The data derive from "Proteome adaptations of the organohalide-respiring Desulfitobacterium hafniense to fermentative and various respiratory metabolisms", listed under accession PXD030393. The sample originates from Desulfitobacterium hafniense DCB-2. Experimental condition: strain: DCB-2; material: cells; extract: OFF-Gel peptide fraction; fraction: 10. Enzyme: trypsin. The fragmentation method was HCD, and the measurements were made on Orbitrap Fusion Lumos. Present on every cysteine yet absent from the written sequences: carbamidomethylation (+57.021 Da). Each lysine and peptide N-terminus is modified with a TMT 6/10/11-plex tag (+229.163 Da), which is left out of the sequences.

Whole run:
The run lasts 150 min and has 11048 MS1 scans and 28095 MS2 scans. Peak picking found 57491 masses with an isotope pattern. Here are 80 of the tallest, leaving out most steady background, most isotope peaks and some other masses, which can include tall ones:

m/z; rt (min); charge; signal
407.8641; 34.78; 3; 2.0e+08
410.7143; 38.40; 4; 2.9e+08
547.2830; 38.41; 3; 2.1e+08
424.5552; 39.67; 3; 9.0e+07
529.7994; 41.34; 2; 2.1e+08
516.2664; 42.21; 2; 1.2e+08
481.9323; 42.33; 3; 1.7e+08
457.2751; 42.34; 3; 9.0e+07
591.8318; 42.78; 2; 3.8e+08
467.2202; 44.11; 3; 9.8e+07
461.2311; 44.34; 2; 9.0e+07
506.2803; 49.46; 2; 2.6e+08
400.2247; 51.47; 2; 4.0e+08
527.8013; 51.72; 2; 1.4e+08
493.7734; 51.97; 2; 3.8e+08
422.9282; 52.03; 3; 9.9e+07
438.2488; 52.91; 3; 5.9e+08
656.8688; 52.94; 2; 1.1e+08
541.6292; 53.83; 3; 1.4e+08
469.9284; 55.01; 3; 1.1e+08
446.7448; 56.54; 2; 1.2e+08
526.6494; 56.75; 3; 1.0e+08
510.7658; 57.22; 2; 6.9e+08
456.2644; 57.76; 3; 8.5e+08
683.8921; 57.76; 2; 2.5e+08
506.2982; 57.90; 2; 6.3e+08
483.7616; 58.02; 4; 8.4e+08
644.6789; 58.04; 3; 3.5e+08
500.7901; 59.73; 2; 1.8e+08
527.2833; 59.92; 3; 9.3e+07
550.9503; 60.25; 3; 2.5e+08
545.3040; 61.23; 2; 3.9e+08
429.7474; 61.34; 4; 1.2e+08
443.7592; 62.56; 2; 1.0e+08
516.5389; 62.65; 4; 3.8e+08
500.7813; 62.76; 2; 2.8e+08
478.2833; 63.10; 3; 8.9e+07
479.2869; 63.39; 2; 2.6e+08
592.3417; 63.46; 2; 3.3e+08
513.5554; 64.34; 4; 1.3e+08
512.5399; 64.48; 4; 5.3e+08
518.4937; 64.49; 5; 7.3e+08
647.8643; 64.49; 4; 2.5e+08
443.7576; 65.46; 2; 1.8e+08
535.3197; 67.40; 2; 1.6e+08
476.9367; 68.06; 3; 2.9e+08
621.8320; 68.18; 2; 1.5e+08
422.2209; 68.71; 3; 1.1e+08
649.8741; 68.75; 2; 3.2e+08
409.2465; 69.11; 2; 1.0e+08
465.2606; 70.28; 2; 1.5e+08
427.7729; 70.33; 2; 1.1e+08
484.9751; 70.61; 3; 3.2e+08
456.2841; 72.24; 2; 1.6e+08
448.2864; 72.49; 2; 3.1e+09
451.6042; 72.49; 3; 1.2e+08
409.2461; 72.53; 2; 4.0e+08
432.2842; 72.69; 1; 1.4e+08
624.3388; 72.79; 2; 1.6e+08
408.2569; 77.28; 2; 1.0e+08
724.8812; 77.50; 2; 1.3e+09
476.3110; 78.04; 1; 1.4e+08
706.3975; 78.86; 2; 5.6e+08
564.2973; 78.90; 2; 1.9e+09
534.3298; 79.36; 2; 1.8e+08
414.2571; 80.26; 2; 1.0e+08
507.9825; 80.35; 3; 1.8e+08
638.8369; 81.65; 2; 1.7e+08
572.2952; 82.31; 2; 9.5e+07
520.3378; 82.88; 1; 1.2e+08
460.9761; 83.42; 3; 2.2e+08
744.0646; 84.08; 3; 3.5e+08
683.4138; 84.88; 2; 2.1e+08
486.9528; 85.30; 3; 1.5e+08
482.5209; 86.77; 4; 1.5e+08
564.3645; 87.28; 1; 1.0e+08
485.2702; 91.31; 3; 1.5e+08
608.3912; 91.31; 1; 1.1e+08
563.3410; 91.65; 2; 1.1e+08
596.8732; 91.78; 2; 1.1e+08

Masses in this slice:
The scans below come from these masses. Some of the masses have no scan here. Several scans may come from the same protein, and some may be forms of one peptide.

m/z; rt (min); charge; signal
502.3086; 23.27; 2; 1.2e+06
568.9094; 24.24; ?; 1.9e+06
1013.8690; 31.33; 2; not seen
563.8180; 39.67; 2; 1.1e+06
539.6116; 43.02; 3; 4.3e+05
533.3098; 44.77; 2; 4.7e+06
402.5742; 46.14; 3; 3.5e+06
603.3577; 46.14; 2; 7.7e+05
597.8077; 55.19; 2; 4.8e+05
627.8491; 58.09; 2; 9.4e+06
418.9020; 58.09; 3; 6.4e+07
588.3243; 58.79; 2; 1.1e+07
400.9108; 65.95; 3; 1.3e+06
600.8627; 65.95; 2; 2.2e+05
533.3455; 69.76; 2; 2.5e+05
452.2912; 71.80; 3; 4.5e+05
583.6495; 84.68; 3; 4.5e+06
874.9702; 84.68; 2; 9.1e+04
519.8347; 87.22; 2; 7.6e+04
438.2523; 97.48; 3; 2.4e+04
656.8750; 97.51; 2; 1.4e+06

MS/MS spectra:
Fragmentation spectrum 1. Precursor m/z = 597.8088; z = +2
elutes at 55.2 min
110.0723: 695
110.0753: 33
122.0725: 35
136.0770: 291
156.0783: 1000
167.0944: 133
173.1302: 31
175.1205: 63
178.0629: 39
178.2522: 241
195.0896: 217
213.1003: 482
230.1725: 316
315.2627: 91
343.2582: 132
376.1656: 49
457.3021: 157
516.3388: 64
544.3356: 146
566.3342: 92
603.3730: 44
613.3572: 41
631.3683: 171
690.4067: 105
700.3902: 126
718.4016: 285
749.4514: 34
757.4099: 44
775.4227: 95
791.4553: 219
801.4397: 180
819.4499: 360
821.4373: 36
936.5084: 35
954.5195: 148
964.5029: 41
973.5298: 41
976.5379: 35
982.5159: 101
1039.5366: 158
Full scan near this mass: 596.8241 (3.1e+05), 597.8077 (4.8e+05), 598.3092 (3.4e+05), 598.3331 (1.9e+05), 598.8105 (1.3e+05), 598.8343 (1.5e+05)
Putative IDs:
- LNSSSTYGH (prob. 99%)
Protein: Peptidase M23 (Dhaf_3808, B8FRR4)
Fragment assignments:
156.0783 → y1
213.1003 → y2
376.1656 → y3
343.2582 → b1
457.3021 → b2
544.3356 → b3
631.3683 → b4
718.4016 → b5
819.4499 → b6
982.5159 → b7
1039.5366 → b8
195.0896 → y2-H2O
613.3572 → b4-H2O
700.3902 → b5-H2O
801.4397 → b6-H2O
964.5029 → b7-H2O
315.2627 → a1
516.3388 → a3
603.3730 → a4
690.4067 → a5
791.4553 → a6
954.5195 → a7
110.0723 → imm H
136.0770 → imm Y
230.1725 → tag ion

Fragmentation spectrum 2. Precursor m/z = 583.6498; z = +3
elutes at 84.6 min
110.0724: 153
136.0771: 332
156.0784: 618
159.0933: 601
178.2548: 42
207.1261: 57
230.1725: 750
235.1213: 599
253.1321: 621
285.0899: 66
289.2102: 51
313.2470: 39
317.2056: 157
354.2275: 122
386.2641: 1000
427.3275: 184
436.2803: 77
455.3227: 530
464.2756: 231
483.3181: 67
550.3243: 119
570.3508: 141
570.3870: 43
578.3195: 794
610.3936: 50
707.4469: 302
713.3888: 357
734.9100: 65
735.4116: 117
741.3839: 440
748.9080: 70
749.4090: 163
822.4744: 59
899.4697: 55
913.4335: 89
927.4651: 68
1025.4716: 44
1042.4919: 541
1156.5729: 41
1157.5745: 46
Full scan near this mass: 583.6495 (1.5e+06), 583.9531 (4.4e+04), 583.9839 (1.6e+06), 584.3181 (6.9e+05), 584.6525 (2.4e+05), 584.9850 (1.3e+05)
Putative IDs:
- SFNYWDPKPH (prob. 99%)
Protein: 4Fe-4S ferredoxin iron-sulfur binding domain protein (Dhaf_0259, B8G0Q8)
Fragment assignments:
156.0784 → y1
253.1321 → y2
610.3936 → y3
707.4469 → y4
354.2275 → y4++
822.4744 → y5
317.2056 → b1
464.2756 → b2
578.3195 → b3
741.3839 → b4
927.4651 → b5
1042.4919 → b6
748.9080 → b8++
235.1213 → y2-H2O
1025.4716 → b6-NH3
289.2102 → a1
436.2803 → a2
550.3243 → a3
713.3888 → a4
899.4697 → a5
427.3275 → int(PK-CO)
455.3227 → int(PK)
570.3508 → int(DPK)
110.0724 → imm H
136.0771 → imm Y
159.0933 → imm W
230.1725 → tag ion

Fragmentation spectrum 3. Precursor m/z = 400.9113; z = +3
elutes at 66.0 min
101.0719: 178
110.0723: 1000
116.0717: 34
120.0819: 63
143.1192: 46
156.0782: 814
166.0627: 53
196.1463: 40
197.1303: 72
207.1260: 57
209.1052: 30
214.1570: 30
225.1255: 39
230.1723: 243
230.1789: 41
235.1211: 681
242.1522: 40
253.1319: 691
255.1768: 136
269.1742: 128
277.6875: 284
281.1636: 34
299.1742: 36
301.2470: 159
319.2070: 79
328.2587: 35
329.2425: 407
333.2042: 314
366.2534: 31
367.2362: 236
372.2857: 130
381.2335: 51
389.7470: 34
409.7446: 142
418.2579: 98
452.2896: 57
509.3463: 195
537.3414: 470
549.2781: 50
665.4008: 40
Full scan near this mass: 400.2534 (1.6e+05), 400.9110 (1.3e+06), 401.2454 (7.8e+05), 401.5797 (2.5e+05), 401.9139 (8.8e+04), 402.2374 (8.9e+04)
Putative IDs:
- VAHQLGIPH (prob. 99%)
Protein: tRNA-specific 2-thiouridylase MnmA (mnmA, Q24US9)
Fragment assignments:
156.0782 → y1
253.1319 → y2
329.2425 → b1
537.3414 → b3
269.1742 → b3++
665.4008 → b4
333.2042 → b4++
389.7470 → b5++
418.2579 → b6++
235.1211 → y2-H2O
381.2335 → b5-NH3++
409.7446 → b6-NH3++
301.2470 → a1
372.2857 → a2
509.3463 → a3
209.1052 → int(AH)
214.1570 → int(QL-CO)
242.1522 → int(QL)
299.1742 → int(QLG)
101.0719 → imm Q
110.0723 → imm H
230.1723 → tag ion

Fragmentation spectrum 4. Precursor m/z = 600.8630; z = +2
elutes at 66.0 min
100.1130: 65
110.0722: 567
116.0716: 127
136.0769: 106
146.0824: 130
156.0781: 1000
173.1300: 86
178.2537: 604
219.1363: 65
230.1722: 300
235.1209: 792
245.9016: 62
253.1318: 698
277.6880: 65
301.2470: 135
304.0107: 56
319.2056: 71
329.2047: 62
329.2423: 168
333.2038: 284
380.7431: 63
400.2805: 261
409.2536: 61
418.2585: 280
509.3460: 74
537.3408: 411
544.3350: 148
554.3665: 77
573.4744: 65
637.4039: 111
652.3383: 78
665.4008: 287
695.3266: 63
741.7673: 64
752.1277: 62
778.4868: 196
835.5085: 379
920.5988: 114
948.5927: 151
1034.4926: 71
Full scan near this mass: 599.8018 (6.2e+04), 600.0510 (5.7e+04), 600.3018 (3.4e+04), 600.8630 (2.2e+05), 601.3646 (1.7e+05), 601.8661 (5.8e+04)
Same neutral mass as scan 3, at another charge and at about the same time. Recurring here: scan 3's b1, b3, b4, b4++, b6++, y1 and y2.
Putative IDs:
- VAHQLGIPH (prob. 99%)
Protein: tRNA-specific 2-thiouridylase MnmA (mnmA, Q24US9)
Fragment assignments:
156.0781 → y1
253.1318 → y2
329.2423 → b1
400.2805 → b2
537.3408 → b3
665.4008 → b4
333.2038 → b4++
778.4868 → b5
835.5085 → b6
418.2585 → b6++
948.5927 → b7
235.1209 → y2-H2O
380.7431 → b5-H2O++
409.2536 → b6-H2O++
301.2470 → a1
509.3460 → a3
637.4039 → a4
920.5988 → a7
110.0722 → imm H
230.1722 → tag ion

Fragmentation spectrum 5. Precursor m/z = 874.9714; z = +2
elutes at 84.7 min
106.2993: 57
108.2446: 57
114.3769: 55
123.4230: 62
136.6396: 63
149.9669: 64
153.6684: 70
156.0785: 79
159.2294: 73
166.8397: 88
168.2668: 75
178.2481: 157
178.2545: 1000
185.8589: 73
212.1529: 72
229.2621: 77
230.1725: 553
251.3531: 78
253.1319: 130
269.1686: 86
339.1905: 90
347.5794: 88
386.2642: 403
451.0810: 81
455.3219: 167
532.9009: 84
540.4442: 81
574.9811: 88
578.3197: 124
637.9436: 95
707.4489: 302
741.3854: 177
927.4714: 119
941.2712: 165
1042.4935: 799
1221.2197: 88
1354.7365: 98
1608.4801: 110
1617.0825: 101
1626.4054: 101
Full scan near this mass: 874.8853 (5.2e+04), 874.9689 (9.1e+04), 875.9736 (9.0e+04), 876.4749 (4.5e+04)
The same neutral mass as scan 2, at another charge and at about the same time. Recurring here: that scan's b3, b4, b5, b6, y1, y2 and y4.
Putative IDs:
- SFNYWDPKPH (prob. 99%)
Protein: 4Fe-4S ferredoxin iron-sulfur binding domain protein (Dhaf_0259, B8G0Q8)
Fragment assignments:
156.0785 → y1
253.1319 → y2
707.4489 → y4
578.3197 → b3
741.3854 → b4
927.4714 → b5
1042.4935 → b6
230.1725 → tag ion

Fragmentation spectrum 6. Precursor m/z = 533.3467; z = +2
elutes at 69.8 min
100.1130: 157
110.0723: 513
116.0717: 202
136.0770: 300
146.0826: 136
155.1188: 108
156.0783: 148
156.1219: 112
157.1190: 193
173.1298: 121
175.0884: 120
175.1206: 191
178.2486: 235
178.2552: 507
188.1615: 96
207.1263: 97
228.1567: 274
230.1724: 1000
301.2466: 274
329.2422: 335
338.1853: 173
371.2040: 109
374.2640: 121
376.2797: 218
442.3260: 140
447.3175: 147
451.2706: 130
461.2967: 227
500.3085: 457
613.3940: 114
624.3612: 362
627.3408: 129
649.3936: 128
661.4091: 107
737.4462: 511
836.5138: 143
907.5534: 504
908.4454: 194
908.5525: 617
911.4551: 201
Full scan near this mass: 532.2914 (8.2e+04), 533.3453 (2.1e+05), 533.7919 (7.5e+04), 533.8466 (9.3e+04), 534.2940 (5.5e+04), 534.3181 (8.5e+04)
Putative IDs: unidentified

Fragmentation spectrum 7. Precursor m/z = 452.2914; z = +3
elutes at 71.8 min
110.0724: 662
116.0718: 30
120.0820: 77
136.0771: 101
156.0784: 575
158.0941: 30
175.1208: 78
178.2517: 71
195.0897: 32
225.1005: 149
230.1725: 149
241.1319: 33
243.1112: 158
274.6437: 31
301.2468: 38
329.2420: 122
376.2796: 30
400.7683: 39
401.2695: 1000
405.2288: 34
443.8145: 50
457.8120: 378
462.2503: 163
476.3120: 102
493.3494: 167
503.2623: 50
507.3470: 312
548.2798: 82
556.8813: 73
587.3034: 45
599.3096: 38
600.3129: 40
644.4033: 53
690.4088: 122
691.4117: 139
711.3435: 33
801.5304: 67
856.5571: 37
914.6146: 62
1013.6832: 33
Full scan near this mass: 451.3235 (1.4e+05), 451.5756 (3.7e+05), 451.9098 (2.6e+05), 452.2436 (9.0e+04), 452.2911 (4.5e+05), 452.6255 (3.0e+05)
Putative IDs:
- KVDLVVSH (prob. 98%)
Protein: Molybdopterin oxidoreductase (Dhaf_1950, B8FR75)
Fragment assignments:
156.0784 → y1
243.1112 → y2
801.5304 → b3
401.2695 → b3++
914.6146 → b4
457.8120 → b4++
1013.6832 → b5
507.3470 → b5++
556.8813 → b6++
225.1005 → y2-H2O
110.0724 → imm H
230.1725 → tag ion

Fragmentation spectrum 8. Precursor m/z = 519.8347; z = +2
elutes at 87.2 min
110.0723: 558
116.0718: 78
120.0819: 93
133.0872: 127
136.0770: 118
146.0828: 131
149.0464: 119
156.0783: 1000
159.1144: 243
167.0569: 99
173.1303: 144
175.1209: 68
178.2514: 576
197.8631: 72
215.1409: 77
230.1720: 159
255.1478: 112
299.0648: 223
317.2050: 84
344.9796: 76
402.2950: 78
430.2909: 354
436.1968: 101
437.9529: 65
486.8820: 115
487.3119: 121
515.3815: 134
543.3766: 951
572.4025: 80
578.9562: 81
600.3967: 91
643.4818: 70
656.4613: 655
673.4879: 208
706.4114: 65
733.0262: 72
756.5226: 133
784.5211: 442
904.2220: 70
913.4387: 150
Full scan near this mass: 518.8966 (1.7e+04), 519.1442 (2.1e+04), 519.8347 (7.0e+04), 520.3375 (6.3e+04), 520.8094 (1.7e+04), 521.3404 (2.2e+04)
Putative IDs:
- SLLLQVH (prob. 98%)
Protein: YbaK/prolyl-tRNA synthetase associated region (Dhaf_4290, B8FUM5)
Fragment assignments:
156.0783 → y1
255.1478 → y2
317.2050 → b1
430.2909 → b2
543.3766 → b3
656.4613 → b4
784.5211 → b5
402.2950 → a2
515.3815 → a3
756.5226 → a5
110.0723 → imm H
230.1720 → tag ion

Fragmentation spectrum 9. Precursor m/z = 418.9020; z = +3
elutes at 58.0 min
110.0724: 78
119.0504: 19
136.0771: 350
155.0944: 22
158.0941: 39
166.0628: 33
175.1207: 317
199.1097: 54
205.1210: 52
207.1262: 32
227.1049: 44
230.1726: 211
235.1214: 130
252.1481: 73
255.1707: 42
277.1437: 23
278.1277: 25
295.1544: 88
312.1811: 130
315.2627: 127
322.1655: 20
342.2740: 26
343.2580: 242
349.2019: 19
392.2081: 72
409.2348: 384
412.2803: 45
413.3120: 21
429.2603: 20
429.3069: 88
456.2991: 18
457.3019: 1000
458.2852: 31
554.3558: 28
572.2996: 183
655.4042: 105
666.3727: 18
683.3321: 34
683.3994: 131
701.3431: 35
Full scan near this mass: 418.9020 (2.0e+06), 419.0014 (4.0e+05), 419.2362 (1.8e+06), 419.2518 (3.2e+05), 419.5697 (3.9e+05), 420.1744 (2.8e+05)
Putative IDs:
- INPEYPHR (prob. 99%)
Protein: 4Fe-4S ferredoxin iron-sulfur binding domain protein (Dhaf_0259, B8G0Q8)
Fragment assignments:
175.1207 → y1
312.1811 → y2
409.2348 → y3
205.1210 → y3++
572.2996 → y4
701.3431 → y5
343.2580 → b1
457.3019 → b2
554.3558 → b3
683.3994 → b4
158.0941 → y1-NH3
295.1544 → y2-NH3
392.2081 → y3-NH3
683.3321 → y5-H2O
666.3727 → b4-NH3
315.2627 → a1
429.3069 → a2
655.4042 → a4
199.1097 → int(PE-CO)
207.1262 → int(PH-CO)
227.1049 → int(PE)
235.1214 → int(PH)
110.0724 → imm H
136.0771 → imm Y
230.1726 → tag ion

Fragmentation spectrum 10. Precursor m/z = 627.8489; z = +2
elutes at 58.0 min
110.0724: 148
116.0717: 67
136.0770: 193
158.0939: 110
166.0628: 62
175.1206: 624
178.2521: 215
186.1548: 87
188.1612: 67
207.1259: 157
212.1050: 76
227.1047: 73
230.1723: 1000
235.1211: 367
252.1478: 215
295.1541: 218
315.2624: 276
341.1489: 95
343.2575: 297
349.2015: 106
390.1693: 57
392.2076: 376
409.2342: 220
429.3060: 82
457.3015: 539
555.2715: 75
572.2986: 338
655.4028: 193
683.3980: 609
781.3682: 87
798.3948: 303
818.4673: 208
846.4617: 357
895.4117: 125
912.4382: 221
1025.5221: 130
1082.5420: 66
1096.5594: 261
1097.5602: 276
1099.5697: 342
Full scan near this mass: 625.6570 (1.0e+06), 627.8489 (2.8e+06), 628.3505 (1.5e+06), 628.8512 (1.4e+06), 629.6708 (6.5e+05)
Same neutral mass as scan 9, in a different charge state and at about the same time. Recurring here: scan 9's b1, b2, b4, y1, y3 and y4.
Putative IDs:
- INPEYPHR (prob. 99%)
Protein: 4Fe-4S ferredoxin iron-sulfur binding domain protein (Dhaf_0259, B8G0Q8)
Fragment assignments:
175.1206 → y1
409.2342 → y3
572.2986 → y4
798.3948 → y6
912.4382 → y7
343.2575 → b1
457.3015 → b2
683.3980 → b4
846.4617 → b5
158.0939 → y1-NH3
295.1541 → y2-NH3
392.2076 → y3-NH3
555.2715 → y4-NH3
781.3682 → y6-NH3
895.4117 → y7-NH3
315.2624 → a1
429.3060 → a2
655.4028 → a4
818.4673 → a5
207.1259 → int(PH-CO)
212.1050 → int(NP)
227.1047 → int(PE)
235.1211 → int(PH)
341.1489 → int(NPE)
390.1693 → int(PEY)
110.0724 → imm H
136.0770 → imm Y
230.1723 → tag ion

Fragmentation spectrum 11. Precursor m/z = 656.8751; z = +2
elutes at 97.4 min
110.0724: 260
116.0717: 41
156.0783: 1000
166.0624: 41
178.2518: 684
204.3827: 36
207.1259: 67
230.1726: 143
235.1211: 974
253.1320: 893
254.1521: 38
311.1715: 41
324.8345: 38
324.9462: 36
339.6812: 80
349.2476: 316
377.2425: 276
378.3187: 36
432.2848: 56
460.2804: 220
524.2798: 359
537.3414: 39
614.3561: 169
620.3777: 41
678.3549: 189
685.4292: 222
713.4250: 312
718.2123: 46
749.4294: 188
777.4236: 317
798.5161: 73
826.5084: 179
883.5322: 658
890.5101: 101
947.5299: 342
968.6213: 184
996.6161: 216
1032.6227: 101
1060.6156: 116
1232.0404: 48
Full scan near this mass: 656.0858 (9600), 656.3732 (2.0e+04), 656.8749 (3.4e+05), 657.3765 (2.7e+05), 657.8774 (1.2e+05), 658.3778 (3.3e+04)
Putative IDs:
- FM[+15.9949]PGVIGLPH (prob. 99%)
Protein: Molybdopterin oxidoreductase (Dhaf_1950, B8FR75)
Fragment assignments:
156.0783 → y1
253.1320 → y2
377.2425 → b1
524.2798 → b2
678.3549 → b4
777.4236 → b5
890.5101 → b6
947.5299 → b7
1060.6156 → b8
235.1211 → y2-H2O
460.2804 → b2-CH4SO
614.3561 → b4-CH4SO
713.4250 → b5-CH4SO
826.5084 → b6-CH4SO
883.5322 → b7-CH4SO
996.6161 → b8-CH4SO
349.2476 → a1
749.4294 → a5
1032.6227 → a8
254.1521 → int(PGV)
537.3414 → int(PGVIGL)
110.0724 → imm H
230.1726 → tag ion

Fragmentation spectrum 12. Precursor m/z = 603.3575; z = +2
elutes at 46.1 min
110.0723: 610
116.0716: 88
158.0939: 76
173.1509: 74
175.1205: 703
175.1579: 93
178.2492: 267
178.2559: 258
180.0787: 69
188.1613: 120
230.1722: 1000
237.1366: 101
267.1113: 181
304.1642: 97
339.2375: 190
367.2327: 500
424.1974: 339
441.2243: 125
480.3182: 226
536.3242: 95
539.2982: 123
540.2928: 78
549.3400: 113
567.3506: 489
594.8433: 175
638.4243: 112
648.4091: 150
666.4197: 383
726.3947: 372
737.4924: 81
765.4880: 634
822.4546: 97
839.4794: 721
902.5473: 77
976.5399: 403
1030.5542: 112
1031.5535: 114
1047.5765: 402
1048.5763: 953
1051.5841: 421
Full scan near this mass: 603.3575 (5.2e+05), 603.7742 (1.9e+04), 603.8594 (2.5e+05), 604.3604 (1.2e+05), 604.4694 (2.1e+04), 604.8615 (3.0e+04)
Putative IDs:
- HLSVVHER (prob. 99%)
Protein: Flagellar assembly protein FliH (Dhaf_4148, B8FTR4)
Fragment assignments:
175.1205 → y1
304.1642 → y2
441.2243 → y3
540.2928 → y4
726.3947 → y6
839.4794 → y7
367.2327 → b1
480.3182 → b2
567.3506 → b3
666.4197 → b4
765.4880 → b5
902.5473 → b6
158.0939 → y1-NH3
424.1974 → y3-NH3
822.4546 → y7-NH3
549.3400 → b3-H2O
648.4091 → b4-H2O
339.2375 → a1
638.4243 → a4
737.4924 → a5
594.8433 → precursor-NH3++
237.1366 → int(VH)
267.1113 → int(HE)
110.0723 → imm H
230.1722 → tag ion

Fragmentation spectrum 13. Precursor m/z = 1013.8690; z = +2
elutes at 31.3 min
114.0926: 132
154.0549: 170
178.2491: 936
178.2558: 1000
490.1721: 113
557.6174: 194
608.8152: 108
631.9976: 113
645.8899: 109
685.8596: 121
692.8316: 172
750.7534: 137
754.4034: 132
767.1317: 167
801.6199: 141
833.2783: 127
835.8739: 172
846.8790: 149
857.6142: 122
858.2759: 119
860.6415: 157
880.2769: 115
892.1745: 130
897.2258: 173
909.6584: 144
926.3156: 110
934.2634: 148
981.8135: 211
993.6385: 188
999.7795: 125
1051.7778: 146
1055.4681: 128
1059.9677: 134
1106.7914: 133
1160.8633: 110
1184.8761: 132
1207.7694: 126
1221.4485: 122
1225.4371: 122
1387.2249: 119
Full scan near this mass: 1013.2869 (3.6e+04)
Putative IDs: no confident match

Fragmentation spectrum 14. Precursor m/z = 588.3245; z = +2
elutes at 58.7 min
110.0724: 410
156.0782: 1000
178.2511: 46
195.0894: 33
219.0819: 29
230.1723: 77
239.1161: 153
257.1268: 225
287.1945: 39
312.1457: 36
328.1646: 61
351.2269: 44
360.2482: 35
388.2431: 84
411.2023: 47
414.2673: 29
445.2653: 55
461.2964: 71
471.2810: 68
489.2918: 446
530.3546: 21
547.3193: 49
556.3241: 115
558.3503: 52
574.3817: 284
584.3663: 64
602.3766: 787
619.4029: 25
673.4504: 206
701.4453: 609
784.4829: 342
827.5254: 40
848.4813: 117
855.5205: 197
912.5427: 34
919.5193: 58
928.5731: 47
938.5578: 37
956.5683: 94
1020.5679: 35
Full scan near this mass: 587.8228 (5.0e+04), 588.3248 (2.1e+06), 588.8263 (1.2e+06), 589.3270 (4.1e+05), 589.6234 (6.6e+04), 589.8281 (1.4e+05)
Putative IDs:
- GTTIVM[+15.9949]ATH (prob. 99%)
Protein: Cell division ATP-binding protein FtsE (ftsE, B8FYY5)
Fragment assignments:
156.0782 → y1
257.1268 → y2
328.1646 → y3
287.1945 → b1
388.2431 → b2
489.2918 → b3
602.3766 → b4
701.4453 → b5
848.4813 → b6
919.5193 → b7
1020.5679 → b8
239.1161 → y2-H2O
411.2023 → y4-CH4SO
471.2810 → b3-H2O
584.3663 → b4-H2O
784.4829 → b6-CH4SO
855.5205 → b7-CH4SO
956.5683 → b8-CH4SO
360.2482 → a2
461.2964 → a3
574.3817 → a4
673.4504 → a5
556.3241 → precursor-CH4SO++
219.0819 → int(M[+15.9949]A)
110.0724 → imm H
230.1723 → tag ion

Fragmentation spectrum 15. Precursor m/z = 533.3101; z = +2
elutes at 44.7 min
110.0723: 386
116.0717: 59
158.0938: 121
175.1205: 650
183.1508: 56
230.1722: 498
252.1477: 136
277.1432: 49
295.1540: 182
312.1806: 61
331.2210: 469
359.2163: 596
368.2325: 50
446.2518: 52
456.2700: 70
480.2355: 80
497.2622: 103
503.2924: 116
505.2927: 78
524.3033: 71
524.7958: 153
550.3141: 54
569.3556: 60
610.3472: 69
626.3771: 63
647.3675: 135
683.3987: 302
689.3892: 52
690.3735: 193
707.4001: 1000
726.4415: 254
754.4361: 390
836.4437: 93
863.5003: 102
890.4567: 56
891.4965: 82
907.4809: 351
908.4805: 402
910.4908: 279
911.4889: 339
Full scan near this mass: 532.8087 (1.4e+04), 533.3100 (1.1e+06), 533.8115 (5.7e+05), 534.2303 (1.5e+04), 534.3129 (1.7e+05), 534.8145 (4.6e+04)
Putative IDs:
- EPLGGAHR (prob. 99%)
Protein: Acetyl-coenzyme A carboxylase carboxyl transferase subunit alpha (accA, B8FTK8)
Fragment assignments:
175.1205 → y1
312.1806 → y2
497.2622 → y5
610.3472 → y6
707.4001 → y7
359.2163 → b1
456.2700 → b2
569.3556 → b3
626.3771 → b4
683.3987 → b5
754.4361 → b6
891.4965 → b7
446.2518 → b7++
158.0938 → y1-NH3
295.1540 → y2-NH3
480.2355 → y5-NH3
690.3735 → y7-NH3
331.2210 → a1
726.4415 → a6
863.5003 → a7
524.3033 → precursor-H2O++
524.7958 → precursor-NH3++
110.0723 → imm H
230.1722 → tag ion

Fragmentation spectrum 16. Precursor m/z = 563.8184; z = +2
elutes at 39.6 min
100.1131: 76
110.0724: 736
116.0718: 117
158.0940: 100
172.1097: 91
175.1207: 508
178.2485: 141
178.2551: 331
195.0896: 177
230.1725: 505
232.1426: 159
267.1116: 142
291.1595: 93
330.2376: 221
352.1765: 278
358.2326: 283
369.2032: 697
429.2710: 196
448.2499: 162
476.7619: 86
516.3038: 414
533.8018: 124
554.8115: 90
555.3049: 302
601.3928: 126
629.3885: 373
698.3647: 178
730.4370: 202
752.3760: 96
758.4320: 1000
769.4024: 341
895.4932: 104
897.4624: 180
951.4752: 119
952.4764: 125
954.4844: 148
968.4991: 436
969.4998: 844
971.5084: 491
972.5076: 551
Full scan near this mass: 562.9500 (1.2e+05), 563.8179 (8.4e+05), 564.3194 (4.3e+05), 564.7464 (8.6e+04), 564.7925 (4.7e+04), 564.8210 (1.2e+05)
Putative IDs:
- QASLEHGR (prob. 99%)
Protein: Glycosyl transferase family 2 (Dhaf_4180, B8FTU6)
Fragment assignments:
175.1207 → y1
232.1426 → y2
369.2032 → y3
698.3647 → y6
769.4024 → y7
358.2326 → b1
429.2710 → b2
516.3038 → b3
629.3885 → b4
758.4320 → b5
895.4932 → b6
448.2499 → b6++
476.7619 → b7++
158.0940 → y1-NH3
352.1765 → y3-NH3
752.3760 → y7-NH3
330.2376 → a1
601.3928 → a4
730.4370 → a5
554.8115 → precursor-H2O++
555.3049 → precursor-NH3++
195.0896 → int(HG)
267.1116 → int(EH)
110.0724 → imm H
230.1725 → tag ion

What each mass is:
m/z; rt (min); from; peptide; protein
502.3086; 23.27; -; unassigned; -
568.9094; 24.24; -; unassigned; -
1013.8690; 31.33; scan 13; unassigned; -
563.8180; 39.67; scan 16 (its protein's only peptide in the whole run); QASLEHGR; Glycosyl transferase family 2 (B8FTU6) (rests on one peptide)
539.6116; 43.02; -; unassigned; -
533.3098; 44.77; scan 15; EPLGGAHR; accA
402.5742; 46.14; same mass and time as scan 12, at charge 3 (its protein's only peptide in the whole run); HLSVVHER; Flagellar assembly protein FliH (B8FTR4) (rests on one peptide)
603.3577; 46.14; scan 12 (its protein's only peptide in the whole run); HLSVVHER; Flagellar assembly protein FliH (B8FTR4) (rests on one peptide)
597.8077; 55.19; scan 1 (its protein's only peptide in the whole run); LNSSSTYGH; Peptidase M23 (B8FRR4) (rests on one peptide)
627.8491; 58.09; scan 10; INPEYPHR; 4Fe-4S ferredoxin iron-sulfur binding domain protein (B8G0Q8)
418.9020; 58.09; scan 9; INPEYPHR; 4Fe-4S ferredoxin iron-sulfur binding domain protein (B8G0Q8)
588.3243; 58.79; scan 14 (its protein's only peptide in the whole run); GTTIVM[+15.9949]ATH; ftsE (rests on one peptide)
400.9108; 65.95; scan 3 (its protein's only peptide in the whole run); VAHQLGIPH; mnmA (rests on one peptide)
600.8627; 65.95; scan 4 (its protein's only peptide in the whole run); VAHQLGIPH; mnmA (rests on one peptide)
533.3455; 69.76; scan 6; unassigned; -
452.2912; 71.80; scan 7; KVDLVVSH; Molybdopterin oxidoreductase (B8FR75)
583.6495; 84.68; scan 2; SFNYWDPKPH; 4Fe-4S ferredoxin iron-sulfur binding domain protein (B8G0Q8)
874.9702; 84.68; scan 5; SFNYWDPKPH; 4Fe-4S ferredoxin iron-sulfur binding domain protein (B8G0Q8)
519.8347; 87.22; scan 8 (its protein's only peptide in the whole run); SLLLQVH; YbaK/prolyl-tRNA synthetase associated region (B8FUM5) (rests on one peptide)
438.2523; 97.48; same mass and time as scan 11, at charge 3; FM[+15.9949]PGVIGLPH; Molybdopterin oxidoreductase (B8FR75)
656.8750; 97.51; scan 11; FM[+15.9949]PGVIGLPH; Molybdopterin oxidoreductase (B8FR75)

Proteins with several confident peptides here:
- Scans 2, 5, 9 and 10: 2 peptides of 4Fe-4S ferredoxin iron-sulfur binding domain protein (Dhaf_0259, B8G0Q8). These scans cover residues 169-178 and 182-189 of its 264 residues.
- Scans 7 and 11: 2 peptides of Molybdopterin oxidoreductase (Dhaf_1950, B8FR75). These scans cover residues 500-507 and 788-797 of its 858 residues.